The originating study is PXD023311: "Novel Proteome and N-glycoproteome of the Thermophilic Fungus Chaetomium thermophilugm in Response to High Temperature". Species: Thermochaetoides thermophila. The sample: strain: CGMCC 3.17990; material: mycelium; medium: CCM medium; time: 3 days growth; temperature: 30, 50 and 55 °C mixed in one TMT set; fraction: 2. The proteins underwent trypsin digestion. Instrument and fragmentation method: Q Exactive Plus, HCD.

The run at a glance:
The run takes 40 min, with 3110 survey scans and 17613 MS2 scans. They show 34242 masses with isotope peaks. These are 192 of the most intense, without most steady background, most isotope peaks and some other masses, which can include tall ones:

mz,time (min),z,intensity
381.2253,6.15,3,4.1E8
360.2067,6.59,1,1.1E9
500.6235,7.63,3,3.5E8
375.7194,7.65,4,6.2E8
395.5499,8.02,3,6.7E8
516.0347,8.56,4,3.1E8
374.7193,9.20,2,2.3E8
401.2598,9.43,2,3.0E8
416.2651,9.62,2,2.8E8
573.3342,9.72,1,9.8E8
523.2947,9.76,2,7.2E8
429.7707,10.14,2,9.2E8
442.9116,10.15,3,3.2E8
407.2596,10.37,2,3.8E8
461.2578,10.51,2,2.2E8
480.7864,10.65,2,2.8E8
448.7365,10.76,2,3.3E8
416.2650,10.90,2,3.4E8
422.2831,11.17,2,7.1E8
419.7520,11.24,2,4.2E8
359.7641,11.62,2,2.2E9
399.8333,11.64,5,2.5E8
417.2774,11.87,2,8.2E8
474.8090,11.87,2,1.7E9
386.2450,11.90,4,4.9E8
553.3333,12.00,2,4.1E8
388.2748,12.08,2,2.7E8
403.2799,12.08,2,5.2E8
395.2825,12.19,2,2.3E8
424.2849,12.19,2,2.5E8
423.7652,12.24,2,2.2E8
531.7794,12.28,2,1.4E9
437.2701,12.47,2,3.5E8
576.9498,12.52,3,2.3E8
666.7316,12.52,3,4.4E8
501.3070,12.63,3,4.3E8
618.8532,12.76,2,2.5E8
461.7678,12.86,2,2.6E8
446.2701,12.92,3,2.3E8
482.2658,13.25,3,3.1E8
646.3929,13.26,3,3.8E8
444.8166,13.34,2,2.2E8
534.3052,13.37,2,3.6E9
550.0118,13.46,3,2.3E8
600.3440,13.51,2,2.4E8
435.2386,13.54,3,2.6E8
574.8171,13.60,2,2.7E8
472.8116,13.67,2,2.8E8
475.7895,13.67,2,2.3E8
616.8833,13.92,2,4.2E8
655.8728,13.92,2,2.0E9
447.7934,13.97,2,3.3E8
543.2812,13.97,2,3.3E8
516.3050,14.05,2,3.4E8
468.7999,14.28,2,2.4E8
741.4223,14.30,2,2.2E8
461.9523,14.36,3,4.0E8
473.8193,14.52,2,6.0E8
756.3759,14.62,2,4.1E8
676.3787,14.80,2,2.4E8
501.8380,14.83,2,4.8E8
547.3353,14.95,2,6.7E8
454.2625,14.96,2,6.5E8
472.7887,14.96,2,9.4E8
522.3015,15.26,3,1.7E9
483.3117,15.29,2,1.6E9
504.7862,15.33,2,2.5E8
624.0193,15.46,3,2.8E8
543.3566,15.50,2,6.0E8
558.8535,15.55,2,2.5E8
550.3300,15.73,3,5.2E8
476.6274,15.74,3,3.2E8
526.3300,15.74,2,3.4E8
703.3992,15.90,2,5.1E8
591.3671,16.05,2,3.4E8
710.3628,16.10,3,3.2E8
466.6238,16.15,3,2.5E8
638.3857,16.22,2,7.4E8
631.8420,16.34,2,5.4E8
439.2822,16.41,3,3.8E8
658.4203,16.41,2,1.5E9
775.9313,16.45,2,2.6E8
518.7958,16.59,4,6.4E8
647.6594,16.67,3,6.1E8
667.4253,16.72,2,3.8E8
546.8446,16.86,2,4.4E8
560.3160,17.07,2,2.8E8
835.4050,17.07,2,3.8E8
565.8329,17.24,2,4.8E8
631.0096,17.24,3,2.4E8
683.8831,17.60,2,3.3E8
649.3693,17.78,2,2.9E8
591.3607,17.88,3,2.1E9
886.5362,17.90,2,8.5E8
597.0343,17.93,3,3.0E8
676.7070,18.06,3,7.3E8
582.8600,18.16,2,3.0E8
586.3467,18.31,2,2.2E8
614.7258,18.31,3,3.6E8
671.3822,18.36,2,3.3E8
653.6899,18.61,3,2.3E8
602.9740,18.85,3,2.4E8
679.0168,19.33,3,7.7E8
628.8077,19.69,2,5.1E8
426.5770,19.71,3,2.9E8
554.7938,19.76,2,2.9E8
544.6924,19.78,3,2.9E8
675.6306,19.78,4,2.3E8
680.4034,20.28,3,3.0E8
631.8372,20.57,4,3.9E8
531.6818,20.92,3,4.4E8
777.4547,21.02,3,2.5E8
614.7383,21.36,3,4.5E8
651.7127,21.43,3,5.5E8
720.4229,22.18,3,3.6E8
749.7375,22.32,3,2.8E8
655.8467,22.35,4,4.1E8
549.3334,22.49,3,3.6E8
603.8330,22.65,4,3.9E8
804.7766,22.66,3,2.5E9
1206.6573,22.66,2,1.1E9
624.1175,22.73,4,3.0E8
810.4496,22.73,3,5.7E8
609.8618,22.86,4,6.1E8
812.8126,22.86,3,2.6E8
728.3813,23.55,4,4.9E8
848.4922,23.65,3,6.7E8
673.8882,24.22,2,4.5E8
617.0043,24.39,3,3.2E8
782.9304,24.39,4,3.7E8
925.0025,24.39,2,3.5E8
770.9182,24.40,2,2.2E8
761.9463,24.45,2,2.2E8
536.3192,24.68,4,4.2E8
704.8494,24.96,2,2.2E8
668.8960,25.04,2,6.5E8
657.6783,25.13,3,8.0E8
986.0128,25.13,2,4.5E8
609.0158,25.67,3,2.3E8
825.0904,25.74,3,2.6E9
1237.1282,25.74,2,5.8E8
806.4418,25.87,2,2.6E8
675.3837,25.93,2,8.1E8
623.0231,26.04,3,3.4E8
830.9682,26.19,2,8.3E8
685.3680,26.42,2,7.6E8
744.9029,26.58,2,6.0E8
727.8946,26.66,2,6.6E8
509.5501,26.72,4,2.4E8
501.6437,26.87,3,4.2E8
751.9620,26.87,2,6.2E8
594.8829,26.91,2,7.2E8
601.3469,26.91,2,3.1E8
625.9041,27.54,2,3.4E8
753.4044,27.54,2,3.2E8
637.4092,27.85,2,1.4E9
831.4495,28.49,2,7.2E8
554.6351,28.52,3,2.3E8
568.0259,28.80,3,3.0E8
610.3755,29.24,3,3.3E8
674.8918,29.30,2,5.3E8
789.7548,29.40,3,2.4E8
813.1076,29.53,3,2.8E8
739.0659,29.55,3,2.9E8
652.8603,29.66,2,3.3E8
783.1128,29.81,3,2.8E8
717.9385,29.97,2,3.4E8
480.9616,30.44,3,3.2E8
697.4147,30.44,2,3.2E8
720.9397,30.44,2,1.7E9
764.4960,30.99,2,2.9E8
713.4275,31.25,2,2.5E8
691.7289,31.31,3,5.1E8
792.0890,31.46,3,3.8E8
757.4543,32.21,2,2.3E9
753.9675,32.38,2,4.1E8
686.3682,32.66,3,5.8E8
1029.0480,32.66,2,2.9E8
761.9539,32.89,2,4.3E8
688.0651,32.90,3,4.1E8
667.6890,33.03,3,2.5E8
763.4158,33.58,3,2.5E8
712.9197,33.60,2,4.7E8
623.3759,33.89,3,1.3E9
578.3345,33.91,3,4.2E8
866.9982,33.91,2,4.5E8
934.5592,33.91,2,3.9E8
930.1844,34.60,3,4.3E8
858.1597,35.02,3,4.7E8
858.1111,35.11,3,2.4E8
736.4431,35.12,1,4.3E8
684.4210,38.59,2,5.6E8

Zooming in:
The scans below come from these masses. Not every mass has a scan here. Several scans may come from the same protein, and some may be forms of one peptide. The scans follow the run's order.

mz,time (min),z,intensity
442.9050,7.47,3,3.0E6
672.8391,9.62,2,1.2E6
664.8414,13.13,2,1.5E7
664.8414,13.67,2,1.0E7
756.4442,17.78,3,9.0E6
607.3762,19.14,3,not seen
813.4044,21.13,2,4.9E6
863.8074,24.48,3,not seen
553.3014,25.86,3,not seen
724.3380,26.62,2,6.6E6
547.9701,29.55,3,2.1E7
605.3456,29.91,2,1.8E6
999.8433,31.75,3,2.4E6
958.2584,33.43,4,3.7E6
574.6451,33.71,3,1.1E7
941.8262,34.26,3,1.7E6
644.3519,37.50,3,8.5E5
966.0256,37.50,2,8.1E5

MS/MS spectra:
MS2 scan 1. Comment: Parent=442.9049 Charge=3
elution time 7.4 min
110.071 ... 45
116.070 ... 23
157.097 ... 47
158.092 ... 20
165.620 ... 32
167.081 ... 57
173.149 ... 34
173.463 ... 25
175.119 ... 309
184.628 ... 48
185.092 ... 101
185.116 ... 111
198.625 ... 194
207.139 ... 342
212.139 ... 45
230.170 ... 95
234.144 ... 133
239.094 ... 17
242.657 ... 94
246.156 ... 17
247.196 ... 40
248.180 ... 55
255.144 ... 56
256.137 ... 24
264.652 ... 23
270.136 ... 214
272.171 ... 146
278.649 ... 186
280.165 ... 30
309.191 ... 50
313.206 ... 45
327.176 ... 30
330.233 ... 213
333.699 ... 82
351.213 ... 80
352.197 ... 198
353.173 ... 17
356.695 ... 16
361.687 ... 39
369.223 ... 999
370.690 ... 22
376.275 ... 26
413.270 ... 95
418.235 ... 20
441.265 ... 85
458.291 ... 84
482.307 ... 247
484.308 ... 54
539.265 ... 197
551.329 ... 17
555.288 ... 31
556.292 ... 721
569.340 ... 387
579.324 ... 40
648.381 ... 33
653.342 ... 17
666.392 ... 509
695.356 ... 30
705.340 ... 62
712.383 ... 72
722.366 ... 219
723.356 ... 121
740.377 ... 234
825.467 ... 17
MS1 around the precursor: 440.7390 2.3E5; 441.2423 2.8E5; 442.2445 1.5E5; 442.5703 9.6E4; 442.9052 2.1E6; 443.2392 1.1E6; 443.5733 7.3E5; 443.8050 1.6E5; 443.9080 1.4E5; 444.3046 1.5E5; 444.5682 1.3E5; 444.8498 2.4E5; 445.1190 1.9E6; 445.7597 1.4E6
Peak annotations: nothing assigned
First choice: none found

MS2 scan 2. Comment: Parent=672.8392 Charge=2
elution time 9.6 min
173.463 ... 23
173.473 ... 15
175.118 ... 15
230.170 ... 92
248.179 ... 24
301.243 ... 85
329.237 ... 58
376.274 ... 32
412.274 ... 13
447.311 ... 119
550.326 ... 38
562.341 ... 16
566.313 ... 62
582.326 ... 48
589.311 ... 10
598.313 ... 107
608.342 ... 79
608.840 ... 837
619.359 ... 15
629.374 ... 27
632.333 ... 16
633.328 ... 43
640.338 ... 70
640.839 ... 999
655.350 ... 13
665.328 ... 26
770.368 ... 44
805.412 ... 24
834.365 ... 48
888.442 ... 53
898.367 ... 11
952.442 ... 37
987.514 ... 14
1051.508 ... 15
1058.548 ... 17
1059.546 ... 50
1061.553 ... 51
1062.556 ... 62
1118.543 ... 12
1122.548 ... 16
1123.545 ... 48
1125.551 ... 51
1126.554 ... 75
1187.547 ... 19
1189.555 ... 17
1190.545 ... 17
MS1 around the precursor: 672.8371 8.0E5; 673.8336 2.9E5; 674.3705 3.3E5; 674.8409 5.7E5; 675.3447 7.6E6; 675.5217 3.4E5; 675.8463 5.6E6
Peak annotations: 230.170 [cleaved tag], 301.243 [a1], 329.237 [b1], 376.274 [y1], 412.274 [b2-CH4SO], 447.311 [y2], 562.341 [y3], 640.839 [precursor-CH4SO²⁺], 834.365 [b5-CH4SO], 898.367 [b5], 952.442 [y6-CH4SO]
First choice: (+229.16)-VM(+15.99)C(+57.02)M(+15.99)DAK(+229.16)
Reliability: 90%
Protein: Succinate--CoA ligase [ADP-forming] subunit beta, mitochondrial (CTHT_0005390, G0RY46, Chaetomium thermophilum)

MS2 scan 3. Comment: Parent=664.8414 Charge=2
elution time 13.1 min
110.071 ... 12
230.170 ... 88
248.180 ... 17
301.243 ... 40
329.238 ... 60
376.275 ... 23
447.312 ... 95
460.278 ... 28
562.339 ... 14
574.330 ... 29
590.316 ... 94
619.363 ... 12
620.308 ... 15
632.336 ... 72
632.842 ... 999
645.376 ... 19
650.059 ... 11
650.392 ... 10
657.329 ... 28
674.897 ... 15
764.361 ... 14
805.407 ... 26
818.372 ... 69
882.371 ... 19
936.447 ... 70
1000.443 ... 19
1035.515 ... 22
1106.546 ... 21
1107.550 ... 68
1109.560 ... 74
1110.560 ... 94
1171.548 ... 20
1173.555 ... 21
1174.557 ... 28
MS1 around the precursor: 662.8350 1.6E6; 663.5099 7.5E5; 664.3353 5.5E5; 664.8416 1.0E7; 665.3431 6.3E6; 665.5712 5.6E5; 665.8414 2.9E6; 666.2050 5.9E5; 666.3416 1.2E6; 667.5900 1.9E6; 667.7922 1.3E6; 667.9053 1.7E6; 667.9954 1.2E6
Against scan 2, this peptide measures about 16.00 Da lighter. Shared peaks include scan 2's b1, y1, y2 and y3. Shifted by that mass: that scan's b5 to 882.371.
Peak annotations: 230.170 [cleaved tag], 301.243 [a1], 329.238 [b1], 376.275 [y1], 447.312 [y2], 460.278 [b2], 562.339 [y3], 620.308 [b3], 632.842 [precursor-CH4SO²⁺], 645.376 [y4-CH4SO], 805.407 [y5-CH4SO], 818.372 [b5-CH4SO], 882.371 [b5], 936.447 [y6-CH4SO], 1000.443 [y6]
First choice: (+229.16)-VMC(+57.02)M(+15.99)DAK(+229.16)
Reliability: 90%
Protein: Succinate--CoA ligase [ADP-forming] subunit beta, mitochondrial (CTHT_0005390, G0RY46, Chaetomium thermophilum)

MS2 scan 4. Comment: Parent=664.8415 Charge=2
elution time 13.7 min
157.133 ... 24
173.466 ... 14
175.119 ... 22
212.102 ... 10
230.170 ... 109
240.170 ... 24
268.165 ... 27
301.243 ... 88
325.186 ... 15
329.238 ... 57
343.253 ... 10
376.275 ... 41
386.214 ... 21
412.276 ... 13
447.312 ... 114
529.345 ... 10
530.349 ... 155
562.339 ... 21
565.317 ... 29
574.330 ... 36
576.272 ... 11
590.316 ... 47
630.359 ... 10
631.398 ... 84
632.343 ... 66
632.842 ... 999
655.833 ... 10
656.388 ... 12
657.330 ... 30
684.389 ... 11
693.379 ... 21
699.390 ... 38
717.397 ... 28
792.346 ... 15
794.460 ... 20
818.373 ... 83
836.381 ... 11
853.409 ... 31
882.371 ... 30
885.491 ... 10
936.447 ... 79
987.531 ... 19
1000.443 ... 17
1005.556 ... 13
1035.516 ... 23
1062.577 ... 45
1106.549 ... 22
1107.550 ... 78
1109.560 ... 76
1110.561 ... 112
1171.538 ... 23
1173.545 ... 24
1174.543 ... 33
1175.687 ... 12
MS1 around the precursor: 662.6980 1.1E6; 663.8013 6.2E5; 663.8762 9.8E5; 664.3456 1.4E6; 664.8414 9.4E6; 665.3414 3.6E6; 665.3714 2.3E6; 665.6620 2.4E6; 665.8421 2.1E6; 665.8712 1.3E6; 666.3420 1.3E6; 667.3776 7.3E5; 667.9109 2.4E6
Same precursor as scan 3. A modification may sit on another residue here, which would move the fragments between the two sites. The peaks in common include scan 3's b1, b5, y1, y2, y3 and y6.
Peak annotations: 230.170 [cleaved tag], 301.243 [a1], 329.238 [b1], 376.275 [y1], 412.276 [b2-CH4SO], 447.312 [y2], 562.339 [y3], 632.842 [precursor-CH4SO²⁺], 655.833 [precursor-H2O²⁺], 693.379 [y4], 818.373 [b5-CH4SO], 836.381 [y5-NH3], 853.409 [y5], 882.371 [b5], 936.447 [y6-CH4SO], 1000.443 [y6]
First choice: (+229.16)-VM(+15.99)C(+57.02)MDAK(+229.16)
Reliability: 90%
Protein: Succinate--CoA ligase [ADP-forming] subunit beta, mitochondrial (CTHT_0005390, G0RY46, Chaetomium thermophilum)

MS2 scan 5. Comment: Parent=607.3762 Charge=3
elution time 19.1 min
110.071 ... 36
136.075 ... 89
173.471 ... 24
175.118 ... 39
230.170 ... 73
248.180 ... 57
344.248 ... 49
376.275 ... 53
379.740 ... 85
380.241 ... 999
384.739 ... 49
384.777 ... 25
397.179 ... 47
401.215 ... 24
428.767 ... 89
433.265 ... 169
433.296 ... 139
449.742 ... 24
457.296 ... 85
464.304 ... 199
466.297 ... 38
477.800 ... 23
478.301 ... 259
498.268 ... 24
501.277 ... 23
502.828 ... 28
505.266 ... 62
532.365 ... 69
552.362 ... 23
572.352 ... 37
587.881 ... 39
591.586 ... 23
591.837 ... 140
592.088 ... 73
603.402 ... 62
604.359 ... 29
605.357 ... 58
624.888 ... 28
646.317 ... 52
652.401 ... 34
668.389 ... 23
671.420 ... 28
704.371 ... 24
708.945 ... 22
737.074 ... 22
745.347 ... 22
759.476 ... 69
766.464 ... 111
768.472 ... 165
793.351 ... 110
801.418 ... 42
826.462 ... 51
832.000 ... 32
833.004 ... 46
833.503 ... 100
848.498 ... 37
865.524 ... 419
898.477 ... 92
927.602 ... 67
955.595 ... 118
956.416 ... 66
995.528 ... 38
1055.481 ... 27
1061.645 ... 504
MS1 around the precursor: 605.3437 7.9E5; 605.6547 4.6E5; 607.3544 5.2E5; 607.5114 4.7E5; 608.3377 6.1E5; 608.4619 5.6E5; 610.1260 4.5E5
Peak annotations: 175.118 [y1], 230.170 [cleaved tag], 380.241 [b3²⁺], 384.739 [y7²⁺], 428.767 [b4²⁺], 433.265 [y8²⁺], 478.301 [b5²⁺], 572.352 [y5], 624.888 [b8²⁺], 671.420 [y6], 759.476 [b3], 768.472 [y7], 848.498 [y8-NH3], 865.524 [y8], 927.602 [a5], 955.595 [b5], 1061.645 [y10]
First choice: (+229.16)-K(+229.16)GDPVPPVVQLGR
Reliability: 99%
Protein: Putative glycerol transporter protein (CTHT_0060740, G0SF43, Chaetomium thermophilum)

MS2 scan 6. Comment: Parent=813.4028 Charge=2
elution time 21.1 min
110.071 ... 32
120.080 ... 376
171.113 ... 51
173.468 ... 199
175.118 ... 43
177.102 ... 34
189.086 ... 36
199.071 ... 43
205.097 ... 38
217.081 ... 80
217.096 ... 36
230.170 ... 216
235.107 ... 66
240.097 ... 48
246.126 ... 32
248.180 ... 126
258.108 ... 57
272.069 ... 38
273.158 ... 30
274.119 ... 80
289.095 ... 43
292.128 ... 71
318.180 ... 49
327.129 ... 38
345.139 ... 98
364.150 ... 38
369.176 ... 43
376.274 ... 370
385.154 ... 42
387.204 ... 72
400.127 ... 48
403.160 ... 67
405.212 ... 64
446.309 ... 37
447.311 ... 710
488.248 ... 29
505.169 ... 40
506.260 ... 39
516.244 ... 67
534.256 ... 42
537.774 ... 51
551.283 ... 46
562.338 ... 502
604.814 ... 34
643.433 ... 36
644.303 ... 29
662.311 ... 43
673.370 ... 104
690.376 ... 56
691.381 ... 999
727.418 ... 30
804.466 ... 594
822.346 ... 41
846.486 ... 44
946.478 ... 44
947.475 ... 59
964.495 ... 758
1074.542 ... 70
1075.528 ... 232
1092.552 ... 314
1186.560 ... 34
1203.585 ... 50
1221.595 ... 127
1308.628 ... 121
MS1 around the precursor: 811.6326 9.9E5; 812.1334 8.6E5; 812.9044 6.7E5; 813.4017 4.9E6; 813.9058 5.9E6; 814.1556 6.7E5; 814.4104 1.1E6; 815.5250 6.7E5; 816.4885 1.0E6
Peak annotations: 120.080 [immonium F], 171.113 [b2], 177.102 [GF-CO internal], 189.086 [SE-CO internal], 199.071 [SE-H2O internal], 205.097 [GF internal], 217.081 [SE internal], 217.096 [FS-H2O internal], 230.170 [cleaved tag], 235.107 [FS internal], 240.097 [EQ-H2O internal], 258.108 [EQ internal], 274.119 [GFS-H2O internal], 289.095 [QC(+57.02) internal], 292.128 [GFS internal], 318.180 [b3], 327.129 [SEQ-H2O internal], 345.139 [SEQ internal], 364.150 [FSE internal], 376.274 [y1], 387.204 [b4-H2O], 405.212 [b4], 447.311 [y2], 505.169 [SEQC(+57.02) internal], 506.260 [a5], 516.244 [b5-H2O], 534.256 [b5], 537.774 [y7-H2O²⁺], 562.338 [y3], 644.303 [b6-H2O], 662.311 [b6], 673.370 [y4-H2O], 691.381 [y4], 804.466 [y5], 822.346 [b7], 946.478 [y6-H2O], 947.475 [y6-NH3], 964.495 [y6], 1074.542 [y7-H2O], 1075.528 [y7-NH3], 1092.552 [y7], 1203.585 [y8-H2O], 1221.595 [y8], 1308.628 [y9]
First choice: LGFSEQC(+57.02)IEDAK(+229.16)
Reliability: 99%
Protein: Succinate--CoA ligase [ADP-forming] subunit beta, mitochondrial (CTHT_0005390, G0RY46, Chaetomium thermophilum)

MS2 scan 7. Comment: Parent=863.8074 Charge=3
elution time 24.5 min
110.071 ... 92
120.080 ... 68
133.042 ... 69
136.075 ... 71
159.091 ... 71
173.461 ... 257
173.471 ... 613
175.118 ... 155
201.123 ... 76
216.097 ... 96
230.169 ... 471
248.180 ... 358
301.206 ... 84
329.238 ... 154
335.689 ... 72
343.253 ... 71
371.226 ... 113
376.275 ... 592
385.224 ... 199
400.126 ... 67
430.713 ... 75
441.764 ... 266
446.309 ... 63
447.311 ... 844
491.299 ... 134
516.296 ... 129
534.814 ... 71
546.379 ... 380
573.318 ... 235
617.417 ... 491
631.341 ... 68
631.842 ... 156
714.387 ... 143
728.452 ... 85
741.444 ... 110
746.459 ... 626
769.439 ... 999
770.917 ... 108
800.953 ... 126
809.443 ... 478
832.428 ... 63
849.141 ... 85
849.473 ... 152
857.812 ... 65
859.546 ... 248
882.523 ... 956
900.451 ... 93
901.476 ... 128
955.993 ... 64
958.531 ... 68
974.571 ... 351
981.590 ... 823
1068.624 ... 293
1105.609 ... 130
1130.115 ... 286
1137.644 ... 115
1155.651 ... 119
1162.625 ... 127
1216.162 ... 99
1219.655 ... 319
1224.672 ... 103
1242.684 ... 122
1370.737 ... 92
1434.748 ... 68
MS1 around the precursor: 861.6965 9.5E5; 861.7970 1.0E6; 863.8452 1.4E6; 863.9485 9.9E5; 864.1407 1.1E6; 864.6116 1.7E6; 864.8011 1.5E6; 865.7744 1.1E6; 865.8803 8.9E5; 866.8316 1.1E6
Peak annotations: 216.097 [SQ internal], 230.169 [cleaved tag], 301.206 [b1], 376.275 [y1], 447.311 [y2], 516.296 [b3], 546.379 [y3], 573.318 [b4], 617.417 [y4], 728.452 [y5-H2O], 741.444 [a6], 746.459 [y5], 769.439 [b6], 859.546 [y6], 882.523 [b7], 974.571 [y7], 981.590 [b8], 1068.624 [b9], 1105.609 [y8], 1137.644 [b10-H2O], 1155.651 [b10], 1162.625 [y9], 1219.655 [y10], 1224.672 [b11-H2O], 1242.684 [b11], 1370.737 [b12], 1434.748 [y12]
First choice: (+229.16)-ASQGPVIVSSSQGGMDIEAVAK(+229.16)
Reliability: 90%
Protein: Succinate--CoA ligase [ADP-forming] subunit beta, mitochondrial (CTHT_0005390, G0RY46, Chaetomium thermophilum)

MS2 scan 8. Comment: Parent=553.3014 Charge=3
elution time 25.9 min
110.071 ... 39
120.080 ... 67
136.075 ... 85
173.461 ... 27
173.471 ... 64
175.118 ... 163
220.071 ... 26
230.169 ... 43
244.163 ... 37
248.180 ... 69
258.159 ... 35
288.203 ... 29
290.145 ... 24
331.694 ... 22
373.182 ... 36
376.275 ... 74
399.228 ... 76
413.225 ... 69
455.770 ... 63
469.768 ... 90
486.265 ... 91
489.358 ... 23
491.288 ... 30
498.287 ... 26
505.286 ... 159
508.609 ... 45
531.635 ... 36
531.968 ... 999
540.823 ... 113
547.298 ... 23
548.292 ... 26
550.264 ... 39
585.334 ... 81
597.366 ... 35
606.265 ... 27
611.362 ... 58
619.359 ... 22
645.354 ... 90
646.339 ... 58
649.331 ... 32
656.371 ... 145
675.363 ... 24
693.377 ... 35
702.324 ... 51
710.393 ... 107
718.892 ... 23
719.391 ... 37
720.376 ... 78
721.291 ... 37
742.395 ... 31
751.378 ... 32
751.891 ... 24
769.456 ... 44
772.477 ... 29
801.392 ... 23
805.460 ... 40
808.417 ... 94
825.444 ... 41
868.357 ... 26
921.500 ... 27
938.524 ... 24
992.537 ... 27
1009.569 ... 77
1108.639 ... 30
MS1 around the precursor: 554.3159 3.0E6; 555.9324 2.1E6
Peak annotations: 120.080 [immonium F], 136.075 [immonium Y], 175.118 [y1], 230.169 [cleaved tag], 258.159 [b2²⁺], 290.145 [y2], 331.694 [b3²⁺], 373.182 [y3-CH4SO], 413.225 [b4²⁺], 469.768 [b5²⁺], 486.265 [y4-CH4SO], 498.287 [b2-NH3], 505.286 [b6²⁺], 531.968 [precursor-CH4SO³⁺], 547.298 [precursor-H2O³⁺], 550.264 [y4], 585.334 [y5-CH4SO], 611.362 [b8²⁺], 645.354 [b3-NH3], 649.331 [y5], 656.371 [y6-CH4SO], 720.376 [y6], 742.395 [b10²⁺], 769.456 [y7-CH4SO], 808.417 [b4-NH3], 825.444 [b4], 921.500 [b5-NH3], 938.524 [b5], 992.537 [b6-NH3], 1009.569 [b6], 1108.639 [b7]
First choice: (+229.16)-REFYLAVLM(+15.99)DR
Reliability: 99%
Protein: Succinate--CoA ligase [ADP-forming] subunit beta, mitochondrial (CTHT_0005390, G0RY46, Chaetomium thermophilum)

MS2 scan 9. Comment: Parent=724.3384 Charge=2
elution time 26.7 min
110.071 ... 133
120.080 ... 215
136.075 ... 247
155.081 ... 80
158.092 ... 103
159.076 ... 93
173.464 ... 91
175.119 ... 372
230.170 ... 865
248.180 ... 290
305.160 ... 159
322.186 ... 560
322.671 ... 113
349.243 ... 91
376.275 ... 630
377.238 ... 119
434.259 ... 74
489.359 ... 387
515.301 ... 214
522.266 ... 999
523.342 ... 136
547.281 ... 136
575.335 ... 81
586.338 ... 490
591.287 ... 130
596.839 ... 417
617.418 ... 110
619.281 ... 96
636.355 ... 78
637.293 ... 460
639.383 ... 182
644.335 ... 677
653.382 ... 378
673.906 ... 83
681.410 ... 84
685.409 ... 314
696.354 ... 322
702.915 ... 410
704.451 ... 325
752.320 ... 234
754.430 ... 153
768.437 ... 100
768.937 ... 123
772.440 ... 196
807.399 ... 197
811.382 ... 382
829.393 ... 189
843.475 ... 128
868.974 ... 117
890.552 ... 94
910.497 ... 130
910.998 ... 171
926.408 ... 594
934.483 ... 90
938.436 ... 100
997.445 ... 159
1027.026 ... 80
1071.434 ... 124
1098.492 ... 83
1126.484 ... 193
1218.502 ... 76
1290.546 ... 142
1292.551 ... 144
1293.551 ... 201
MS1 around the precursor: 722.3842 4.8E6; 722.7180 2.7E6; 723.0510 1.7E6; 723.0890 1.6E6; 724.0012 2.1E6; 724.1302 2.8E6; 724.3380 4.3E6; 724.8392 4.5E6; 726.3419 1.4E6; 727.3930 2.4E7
Peak annotations: 120.080 [immonium F], 158.092 [y1-NH3], 175.119 [y1], 230.170 [cleaved tag], 305.160 [y2-NH3], 322.186 [y2], 349.243 [a1], 377.238 [b1], 434.259 [b2], 522.266 [y4], 619.281 [y5-H2O], 637.293 [y5], 696.354 [b4], 752.320 [y6], 811.382 [b5], 926.408 [b6], 997.445 [b7], 1071.434 [y9], 1098.492 [a8], 1126.484 [b8]
First choice: (+229.16)-FGFDDN(+0.98)AEFR
Reliability: 99%
Protein: Succinate--CoA ligase [ADP-forming] subunit beta, mitochondrial (CTHT_0005390, G0RY46, Chaetomium thermophilum)

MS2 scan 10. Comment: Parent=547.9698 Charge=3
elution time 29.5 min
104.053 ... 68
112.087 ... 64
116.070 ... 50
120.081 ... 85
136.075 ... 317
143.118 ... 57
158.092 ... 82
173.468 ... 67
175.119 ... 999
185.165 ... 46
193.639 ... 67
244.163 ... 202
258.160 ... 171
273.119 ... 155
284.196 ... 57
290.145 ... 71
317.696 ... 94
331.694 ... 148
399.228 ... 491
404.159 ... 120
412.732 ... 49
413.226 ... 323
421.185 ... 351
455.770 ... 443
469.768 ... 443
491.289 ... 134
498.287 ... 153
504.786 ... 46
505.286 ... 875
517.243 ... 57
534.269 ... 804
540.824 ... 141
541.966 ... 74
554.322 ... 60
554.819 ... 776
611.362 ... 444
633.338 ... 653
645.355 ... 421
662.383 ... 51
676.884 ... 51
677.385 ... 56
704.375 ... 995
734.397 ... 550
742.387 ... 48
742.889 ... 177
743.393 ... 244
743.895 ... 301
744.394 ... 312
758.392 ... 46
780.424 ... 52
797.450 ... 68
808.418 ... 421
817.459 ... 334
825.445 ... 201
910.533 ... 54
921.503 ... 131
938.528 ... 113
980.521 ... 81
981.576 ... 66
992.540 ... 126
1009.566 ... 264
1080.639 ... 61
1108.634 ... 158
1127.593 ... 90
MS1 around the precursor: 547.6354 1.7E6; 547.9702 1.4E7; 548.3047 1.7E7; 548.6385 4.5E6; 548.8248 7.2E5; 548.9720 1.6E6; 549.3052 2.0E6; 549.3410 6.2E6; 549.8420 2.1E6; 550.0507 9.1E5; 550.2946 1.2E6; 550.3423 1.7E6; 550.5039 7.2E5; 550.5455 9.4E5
Compared with scan 8, the neutral mass is about 15.99 Da lighter. The peaks in common include scan 8's b5, b5²⁺, b6, b6²⁺, b7, b8²⁺, y1 and y2. Moved by the same mass, divided by the ion's charge: that scan's b10²⁺ to 734.397, y4 to 534.269, y5 to 633.338, y6 to 704.375.
Peak annotations: 104.053 [immonium M], 112.087 [immonium R-NH3], 120.081 [immonium F], 136.075 [immonium Y], 158.092 [y1-NH3], 175.119 [y1], 193.639 [b1²⁺], 258.160 [b2²⁺], 273.119 [y2-NH3], 284.196 [LAV internal], 290.145 [y2], 331.694 [b3²⁺], 404.159 [y3-NH3], 413.226 [b4²⁺], 421.185 [y3], 469.768 [b5²⁺], 498.287 [b2-NH3], 505.286 [b6²⁺], 517.243 [y4-NH3], 534.269 [y4], 541.966 [precursor-H2O³⁺], 554.819 [b7²⁺], 611.362 [b8²⁺], 633.338 [y5], 645.355 [b3-NH3], 662.383 [b3], 676.884 [b9²⁺], 677.385 [b9²⁺ isotope], 704.375 [y6], 734.397 [b10²⁺], 797.450 [a4], 808.418 [b4-NH3], 817.459 [y7], 825.445 [b4], 910.533 [a5], 921.503 [b5-NH3], 938.528 [b5], 980.521 [y8], 981.576 [a6], 992.540 [b6-NH3], 1009.566 [b6], 1080.639 [a7], 1108.634 [b7], 1127.593 [y9]
First choice: (+229.16)-REFYLAVLMDR
Reliability: 99%
Protein: Succinate--CoA ligase [ADP-forming] subunit beta, mitochondrial (CTHT_0005390, G0RY46, Chaetomium thermophilum)

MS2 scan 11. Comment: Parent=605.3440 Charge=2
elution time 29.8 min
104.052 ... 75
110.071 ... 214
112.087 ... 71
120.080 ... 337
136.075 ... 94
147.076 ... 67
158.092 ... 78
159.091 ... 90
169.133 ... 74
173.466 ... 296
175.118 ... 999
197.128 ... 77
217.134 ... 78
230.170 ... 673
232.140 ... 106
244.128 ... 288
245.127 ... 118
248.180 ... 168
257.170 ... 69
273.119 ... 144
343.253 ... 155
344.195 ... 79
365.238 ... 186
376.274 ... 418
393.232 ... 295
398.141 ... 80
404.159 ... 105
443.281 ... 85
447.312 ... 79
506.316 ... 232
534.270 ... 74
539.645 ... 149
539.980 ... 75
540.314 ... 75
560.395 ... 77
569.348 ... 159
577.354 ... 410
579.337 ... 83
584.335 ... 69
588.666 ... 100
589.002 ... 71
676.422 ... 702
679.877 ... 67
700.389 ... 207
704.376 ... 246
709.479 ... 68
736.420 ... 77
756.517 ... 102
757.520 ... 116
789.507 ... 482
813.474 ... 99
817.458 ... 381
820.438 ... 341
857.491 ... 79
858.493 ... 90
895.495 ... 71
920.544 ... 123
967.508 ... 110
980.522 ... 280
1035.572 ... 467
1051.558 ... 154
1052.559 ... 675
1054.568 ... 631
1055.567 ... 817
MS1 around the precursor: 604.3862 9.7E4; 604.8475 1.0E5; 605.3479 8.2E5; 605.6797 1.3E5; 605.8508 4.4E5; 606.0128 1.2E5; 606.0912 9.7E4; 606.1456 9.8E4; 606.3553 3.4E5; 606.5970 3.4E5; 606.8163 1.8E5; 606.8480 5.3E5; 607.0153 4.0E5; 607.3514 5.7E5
Compared with scan 10, the neutral mass is about 432.21 Da lighter. Shared peaks include that scan's y1, y4, y6 and y7. Moved by the same mass: that scan's b4 to 393.232 (b1 here), b5 to 506.316 (b2 here), b6 to 577.354 (b3 here), b7 to 676.422 (b4 here).
Peak annotations: 104.052 [immonium M], 112.087 [immonium R-NH3], 136.075 [immonium Y], 158.092 [y1-NH3], 175.118 [y1], 230.170 [cleaved tag], 273.119 [y2-NH3], 365.238 [a1], 393.232 [b1], 404.159 [y3-NH3], 506.316 [b2], 534.270 [y4], 577.354 [b3], 676.422 [b4], 704.376 [y6], 789.507 [b5], 817.458 [y7], 920.544 [b6], 1035.572 [b7]
First choice: (+229.16)-YLAVLMDR
Reliability: 99%
Protein: Succinate--CoA ligase [ADP-forming] subunit beta, mitochondrial (CTHT_0005390, G0RY46, Chaetomium thermophilum)

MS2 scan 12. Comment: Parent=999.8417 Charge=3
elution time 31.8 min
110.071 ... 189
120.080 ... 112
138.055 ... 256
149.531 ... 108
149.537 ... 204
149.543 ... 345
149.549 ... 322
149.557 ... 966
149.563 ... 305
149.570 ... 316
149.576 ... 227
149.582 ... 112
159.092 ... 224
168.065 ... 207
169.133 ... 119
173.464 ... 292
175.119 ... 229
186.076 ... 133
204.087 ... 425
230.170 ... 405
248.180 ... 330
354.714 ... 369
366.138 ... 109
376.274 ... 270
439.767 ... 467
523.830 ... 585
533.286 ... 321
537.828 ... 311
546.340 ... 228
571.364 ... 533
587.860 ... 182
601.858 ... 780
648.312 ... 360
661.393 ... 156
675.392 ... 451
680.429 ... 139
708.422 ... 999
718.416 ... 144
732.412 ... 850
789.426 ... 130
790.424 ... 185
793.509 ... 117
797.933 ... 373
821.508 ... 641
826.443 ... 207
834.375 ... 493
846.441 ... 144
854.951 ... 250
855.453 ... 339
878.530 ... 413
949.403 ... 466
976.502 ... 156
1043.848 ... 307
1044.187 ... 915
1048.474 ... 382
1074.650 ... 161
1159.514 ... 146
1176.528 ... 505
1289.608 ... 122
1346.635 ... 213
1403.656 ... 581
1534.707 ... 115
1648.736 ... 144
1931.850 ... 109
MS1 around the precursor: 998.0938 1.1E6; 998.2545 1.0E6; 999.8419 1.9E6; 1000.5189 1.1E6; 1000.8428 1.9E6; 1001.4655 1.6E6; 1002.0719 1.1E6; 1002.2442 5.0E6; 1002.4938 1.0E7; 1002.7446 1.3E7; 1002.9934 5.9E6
Peak annotations: 110.071 [immonium H], 120.080 [immonium F], 175.119 [y1], 230.170 [cleaved tag], 354.714 [b4²⁺], 439.767 [b6²⁺], 533.286 [y4], 537.828 [b8²⁺], 571.364 [b3], 601.858 [b9²⁺], 648.312 [y5], 675.392 [b10²⁺], 680.429 [a4], 708.422 [b4], 732.412 [b11²⁺], 789.426 [b12-NH3²⁺], 793.509 [a5], 797.933 [b12²⁺], 821.508 [b5], 826.443 [b13²⁺], 834.375 [y7], 846.441 [b14-NH3²⁺], 854.951 [b14²⁺], 855.453 [b14²⁺ isotope], 878.530 [b6], 949.403 [y8], 1048.474 [y9], 1074.650 [b8], 1176.528 [y10], 1289.608 [y11], 1346.635 [y12], 1403.656 [y13], 1534.707 [y14], 1648.736 [y15]
First choice: (+229.16)-VLEHIGPVQFNMGGIQVDADDMVQR
Reliability: 99%
Protein: Putative motor protein (CTHT_0010980, G0S0R6, Chaetomium thermophilum)

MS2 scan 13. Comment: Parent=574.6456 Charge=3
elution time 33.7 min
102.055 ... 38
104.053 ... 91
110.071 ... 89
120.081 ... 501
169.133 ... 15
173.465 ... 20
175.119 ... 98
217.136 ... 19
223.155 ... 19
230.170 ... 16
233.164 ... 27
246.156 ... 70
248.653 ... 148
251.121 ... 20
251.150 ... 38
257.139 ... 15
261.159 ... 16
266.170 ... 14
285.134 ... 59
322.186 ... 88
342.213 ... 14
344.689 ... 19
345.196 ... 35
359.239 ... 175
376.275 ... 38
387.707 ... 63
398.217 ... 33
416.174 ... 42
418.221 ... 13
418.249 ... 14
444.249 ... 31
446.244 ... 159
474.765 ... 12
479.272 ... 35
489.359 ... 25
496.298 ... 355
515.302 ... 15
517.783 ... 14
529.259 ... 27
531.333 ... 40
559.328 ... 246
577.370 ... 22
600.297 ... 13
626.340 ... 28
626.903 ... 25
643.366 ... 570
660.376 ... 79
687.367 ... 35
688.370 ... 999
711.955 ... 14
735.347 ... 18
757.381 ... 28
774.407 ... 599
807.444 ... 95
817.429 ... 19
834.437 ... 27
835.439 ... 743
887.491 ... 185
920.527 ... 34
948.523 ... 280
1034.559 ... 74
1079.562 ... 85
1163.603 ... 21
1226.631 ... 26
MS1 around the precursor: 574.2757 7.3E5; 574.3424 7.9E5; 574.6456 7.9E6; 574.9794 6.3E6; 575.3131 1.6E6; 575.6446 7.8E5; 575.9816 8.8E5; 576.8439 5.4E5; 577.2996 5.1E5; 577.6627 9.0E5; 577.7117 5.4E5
Peak annotations: 102.055 [immonium E], 104.053 [immonium M], 110.071 [immonium H], 120.081 [immonium F], 175.119 [y1], 223.155 [HL-CO internal], 230.170 [cleaved tag], 233.164 [FL-CO internal], 246.156 [y2], 248.653 [y4²⁺], 251.150 [HL internal], 257.139 [FH-CO internal], 261.159 [FL internal], 285.134 [FH internal], 322.186 [y5²⁺], 342.213 [y3-NH3], 345.196 [b1], 359.239 [y3], 387.707 [y6²⁺], 398.217 [FHL internal], 416.174 [MFH internal], 418.249 [a2], 444.249 [y7²⁺], 446.244 [b2], 479.272 [y4-NH3], 496.298 [y4], 517.783 [y8²⁺], 529.259 [LMFH internal], 531.333 [a3], 559.328 [b3], 626.340 [y5-NH3], 643.366 [y5], 660.376 [a4], 688.370 [b4], 757.381 [y6-NH3], 774.407 [y6], 807.444 [a5], 817.429 [b5-H2O], 835.439 [b5], 887.491 [y7], 920.527 [a6], 948.523 [b6], 1034.559 [y8], 1079.562 [b7], 1163.603 [y9], 1226.631 [b8]
First choice: (+229.16)-DTLEFLMFHLAR
Reliability: 99%
Protein: GTPase-activating protein for-like protein (CTHT_0033600, G0S5U0, Chaetomium thermophilum)

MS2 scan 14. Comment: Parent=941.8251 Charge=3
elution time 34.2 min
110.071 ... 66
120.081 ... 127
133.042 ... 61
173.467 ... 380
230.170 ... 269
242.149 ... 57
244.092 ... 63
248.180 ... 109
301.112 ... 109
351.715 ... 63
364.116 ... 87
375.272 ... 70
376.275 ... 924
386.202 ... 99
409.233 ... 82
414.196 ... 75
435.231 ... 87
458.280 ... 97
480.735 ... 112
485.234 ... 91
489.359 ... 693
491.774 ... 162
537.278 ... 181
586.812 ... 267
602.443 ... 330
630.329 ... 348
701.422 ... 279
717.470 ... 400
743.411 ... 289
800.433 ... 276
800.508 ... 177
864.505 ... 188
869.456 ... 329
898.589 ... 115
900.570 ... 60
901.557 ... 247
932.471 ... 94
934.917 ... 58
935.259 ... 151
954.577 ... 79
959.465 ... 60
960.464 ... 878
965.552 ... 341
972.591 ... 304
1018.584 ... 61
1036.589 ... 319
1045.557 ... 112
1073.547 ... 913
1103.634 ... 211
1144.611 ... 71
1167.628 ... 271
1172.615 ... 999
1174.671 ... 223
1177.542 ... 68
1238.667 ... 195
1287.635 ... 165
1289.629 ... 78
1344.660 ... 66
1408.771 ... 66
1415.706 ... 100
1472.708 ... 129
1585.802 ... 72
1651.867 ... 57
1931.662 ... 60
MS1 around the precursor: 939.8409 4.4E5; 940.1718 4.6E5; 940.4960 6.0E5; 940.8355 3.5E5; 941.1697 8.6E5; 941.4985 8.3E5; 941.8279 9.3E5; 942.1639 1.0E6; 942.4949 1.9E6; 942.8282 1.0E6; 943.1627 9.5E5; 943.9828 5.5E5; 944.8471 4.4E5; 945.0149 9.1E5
Peak annotations: 133.042 [immonium C(cam)], 230.170 [cleaved tag], 242.149 [AGL internal], 244.092 [N(+0.98)GA internal], 301.112 [N(+0.98)GAG internal], 364.116 [TM(+15.99)D internal], 376.275 [y1], 458.280 [b2], 489.359 [y2], 602.443 [y3], 630.329 [b4], 717.470 [y4], 743.411 [b5], 800.433 [b6], 800.508 [y5-CH4SO], 864.505 [y5], 901.557 [y6-CH4SO], 932.471 [a7], 960.464 [b7], 965.552 [y6], 972.591 [y7-CH4SO], 1018.584 [y7-H2O], 1036.589 [y7], 1045.557 [a8], 1073.547 [b8], 1103.634 [y8-CH4SO], 1167.628 [y8], 1172.615 [b9], 1174.671 [y9-CH4SO], 1238.667 [y9], 1287.635 [b10], 1344.660 [b11], 1408.771 [y11], 1415.706 [b12], 1585.802 [b14], 1651.867 [y14]
First choice: (+229.16)-LDGDIGC(+57.02)LVN(+0.98)GAGLAMATM(+15.99)DIIK(+229.16)
Reliability: 99%
Protein: Succinate--CoA ligase [ADP-forming] subunit beta, mitochondrial (CTHT_0005390, G0RY46, Chaetomium thermophilum)

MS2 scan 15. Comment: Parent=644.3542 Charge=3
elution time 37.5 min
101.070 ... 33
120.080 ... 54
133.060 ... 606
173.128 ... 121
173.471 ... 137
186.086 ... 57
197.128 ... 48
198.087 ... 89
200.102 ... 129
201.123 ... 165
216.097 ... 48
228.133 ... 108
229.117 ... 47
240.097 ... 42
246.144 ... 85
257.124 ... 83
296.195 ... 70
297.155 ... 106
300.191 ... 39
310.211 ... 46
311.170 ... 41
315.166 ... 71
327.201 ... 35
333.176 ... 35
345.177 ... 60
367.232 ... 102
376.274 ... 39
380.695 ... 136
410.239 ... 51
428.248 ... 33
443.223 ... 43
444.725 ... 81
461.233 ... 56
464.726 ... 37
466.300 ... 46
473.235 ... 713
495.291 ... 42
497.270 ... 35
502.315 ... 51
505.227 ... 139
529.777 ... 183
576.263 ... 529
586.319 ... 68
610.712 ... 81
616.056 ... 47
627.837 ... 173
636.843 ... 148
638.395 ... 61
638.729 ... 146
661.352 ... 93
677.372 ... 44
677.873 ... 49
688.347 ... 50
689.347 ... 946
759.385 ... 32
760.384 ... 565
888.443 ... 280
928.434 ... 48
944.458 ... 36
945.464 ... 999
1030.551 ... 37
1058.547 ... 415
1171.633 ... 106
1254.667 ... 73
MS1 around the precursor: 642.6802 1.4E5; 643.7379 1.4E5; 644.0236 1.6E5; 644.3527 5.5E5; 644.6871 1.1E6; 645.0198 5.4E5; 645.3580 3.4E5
Peak annotations: 101.070 [immonium Q], 133.060 [y1], 173.128 [TV-CO internal], 186.086 [QG internal], 198.087 [QS-H2O internal], 200.102 [AQ internal], 201.123 [TV internal], 216.097 [QS internal], 228.133 [y2-H2O], 229.117 [y2-NH3], 246.144 [y2], 257.124 [AQG internal], 300.191 [TVV internal], 315.166 [y3-H2O], 327.201 [VVQ internal], 333.176 [y3], 428.248 [TVVQ internal], 443.223 [y4-H2O], 461.233 [y4], 505.227 [b2], 576.263 [b3], 661.352 [a4], 689.347 [b4], 760.384 [b5], 888.443 [b6], 928.434 [b7-NH3], 945.464 [b7], 1030.551 [a8], 1058.547 [b8], 1171.633 [b9], 1254.667 [b10-H2O]
First choice: (+229.16)-C(+57.02)DAIAQGLITVVQSLN
Reliability: 99%
Protein: Succinate--CoA ligase [ADP-forming] subunit beta, mitochondrial (CTHT_0005390, G0RY46, Chaetomium thermophilum)

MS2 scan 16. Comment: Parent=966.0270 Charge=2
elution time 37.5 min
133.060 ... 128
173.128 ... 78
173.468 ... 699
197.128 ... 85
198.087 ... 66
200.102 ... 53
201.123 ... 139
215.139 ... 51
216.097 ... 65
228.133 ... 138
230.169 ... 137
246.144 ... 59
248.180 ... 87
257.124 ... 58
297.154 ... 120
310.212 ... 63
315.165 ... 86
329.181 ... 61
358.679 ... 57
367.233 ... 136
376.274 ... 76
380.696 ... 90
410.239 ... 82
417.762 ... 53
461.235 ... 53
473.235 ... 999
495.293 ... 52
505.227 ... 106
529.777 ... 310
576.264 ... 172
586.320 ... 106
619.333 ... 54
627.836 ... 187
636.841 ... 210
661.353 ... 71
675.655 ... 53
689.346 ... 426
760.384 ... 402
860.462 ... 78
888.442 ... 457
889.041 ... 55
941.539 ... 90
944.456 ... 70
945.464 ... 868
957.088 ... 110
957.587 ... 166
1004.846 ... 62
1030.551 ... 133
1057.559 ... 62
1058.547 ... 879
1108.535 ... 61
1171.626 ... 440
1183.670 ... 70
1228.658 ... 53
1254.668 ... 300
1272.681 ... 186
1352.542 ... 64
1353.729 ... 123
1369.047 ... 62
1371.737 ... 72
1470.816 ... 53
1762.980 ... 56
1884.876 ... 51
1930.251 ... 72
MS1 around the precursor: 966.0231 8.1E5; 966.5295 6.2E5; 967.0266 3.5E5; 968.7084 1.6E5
The same neutral mass as scan 15, at another charge and at about the same time. The peaks in common include that scan's b5, b6, b7, b8, b9, y1, y2 and y4.
Peak annotations: 133.060 [y1], 173.128 [TV-CO internal], 197.128 [IT-H2O internal], 198.087 [QS-H2O internal], 200.102 [AQ internal], 201.123 [TV internal], 215.139 [IT internal], 216.097 [QS internal], 228.133 [y2-H2O], 230.169 [cleaved tag], 246.144 [y2], 257.124 [AQG internal], 315.165 [y3-H2O], 329.181 [QSL internal], 461.235 [y4], 505.227 [b2], 576.264 [b3], 661.353 [a4], 689.346 [b4], 760.384 [b5], 888.442 [b6], 945.464 [b7], 1030.551 [a8], 1058.547 [b8], 1171.626 [b9], 1254.668 [b10-H2O], 1272.681 [b10], 1353.729 [b11-H2O], 1371.737 [b11], 1470.816 [b12]
First choice: (+229.16)-C(+57.02)DAIAQGLITVVQSLN
Reliability: 99%
Protein: Succinate--CoA ligase [ADP-forming] subunit beta, mitochondrial (CTHT_0005390, G0RY46, Chaetomium thermophilum)

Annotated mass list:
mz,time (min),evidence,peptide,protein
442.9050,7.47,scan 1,no label,-
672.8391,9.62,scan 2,(+229.16)-VM(+15.99)C(+57.02)M(+15.99)DAK(+229.16),"Succinate--CoA ligase [ADP-forming] subunit beta, mitochondrial (G0RY46)"
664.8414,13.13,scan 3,(+229.16)-VMC(+57.02)M(+15.99)DAK(+229.16),"Succinate--CoA ligase [ADP-forming] subunit beta, mitochondrial (G0RY46)"
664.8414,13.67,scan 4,(+229.16)-VM(+15.99)C(+57.02)MDAK(+229.16),"Succinate--CoA ligase [ADP-forming] subunit beta, mitochondrial (G0RY46)"
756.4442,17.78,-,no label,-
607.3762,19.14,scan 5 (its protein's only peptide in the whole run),(+229.16)-K(+229.16)GDPVPPVVQLGR,Putative glycerol transporter protein (G0SF43) (rests on one peptide)
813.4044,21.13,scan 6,LGFSEQC(+57.02)IEDAK(+229.16),"Succinate--CoA ligase [ADP-forming] subunit beta, mitochondrial (G0RY46)"
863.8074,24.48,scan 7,(+229.16)-ASQGPVIVSSSQGGMDIEAVAK(+229.16),"Succinate--CoA ligase [ADP-forming] subunit beta, mitochondrial (G0RY46)"
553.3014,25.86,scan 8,(+229.16)-REFYLAVLM(+15.99)DR,"Succinate--CoA ligase [ADP-forming] subunit beta, mitochondrial (G0RY46)"
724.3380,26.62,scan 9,(+229.16)-FGFDDN(+0.98)AEFR,"Succinate--CoA ligase [ADP-forming] subunit beta, mitochondrial (G0RY46)"
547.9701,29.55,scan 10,(+229.16)-REFYLAVLMDR,"Succinate--CoA ligase [ADP-forming] subunit beta, mitochondrial (G0RY46)"
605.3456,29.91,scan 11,(+229.16)-YLAVLMDR,"Succinate--CoA ligase [ADP-forming] subunit beta, mitochondrial (G0RY46)"
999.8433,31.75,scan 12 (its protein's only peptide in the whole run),(+229.16)-VLEHIGPVQFNMGGIQVDADDMVQR,Putative motor protein (G0S0R6) (rests on one peptide)
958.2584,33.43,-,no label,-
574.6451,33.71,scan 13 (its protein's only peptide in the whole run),(+229.16)-DTLEFLMFHLAR,GTPase-activating protein for-like protein (G0S5U0) (rests on one peptide)
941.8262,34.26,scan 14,(+229.16)-LDGDIGC(+57.02)LVN(+0.98)GAGLAMATM(+15.99)DIIK(+229.16),"Succinate--CoA ligase [ADP-forming] subunit beta, mitochondrial (G0RY46)"
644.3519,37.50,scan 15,(+229.16)-C(+57.02)DAIAQGLITVVQSLN,"Succinate--CoA ligase [ADP-forming] subunit beta, mitochondrial (G0RY46)"
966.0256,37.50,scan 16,(+229.16)-C(+57.02)DAIAQGLITVVQSLN,"Succinate--CoA ligase [ADP-forming] subunit beta, mitochondrial (G0RY46)"

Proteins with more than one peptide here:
- Scans 2, 3, 4, 6, 7, 8, 9, 10, 11, 14, 15 and 16: 8 peptides of Succinate--CoA ligase [ADP-forming] subunit beta, mitochondrial (CTHT_0005390, G0RY46, Chaetomium thermophilum). These scans cover residues 592-624, 653-664, 695-711, 741-763 and 811-826 of its 890 residues.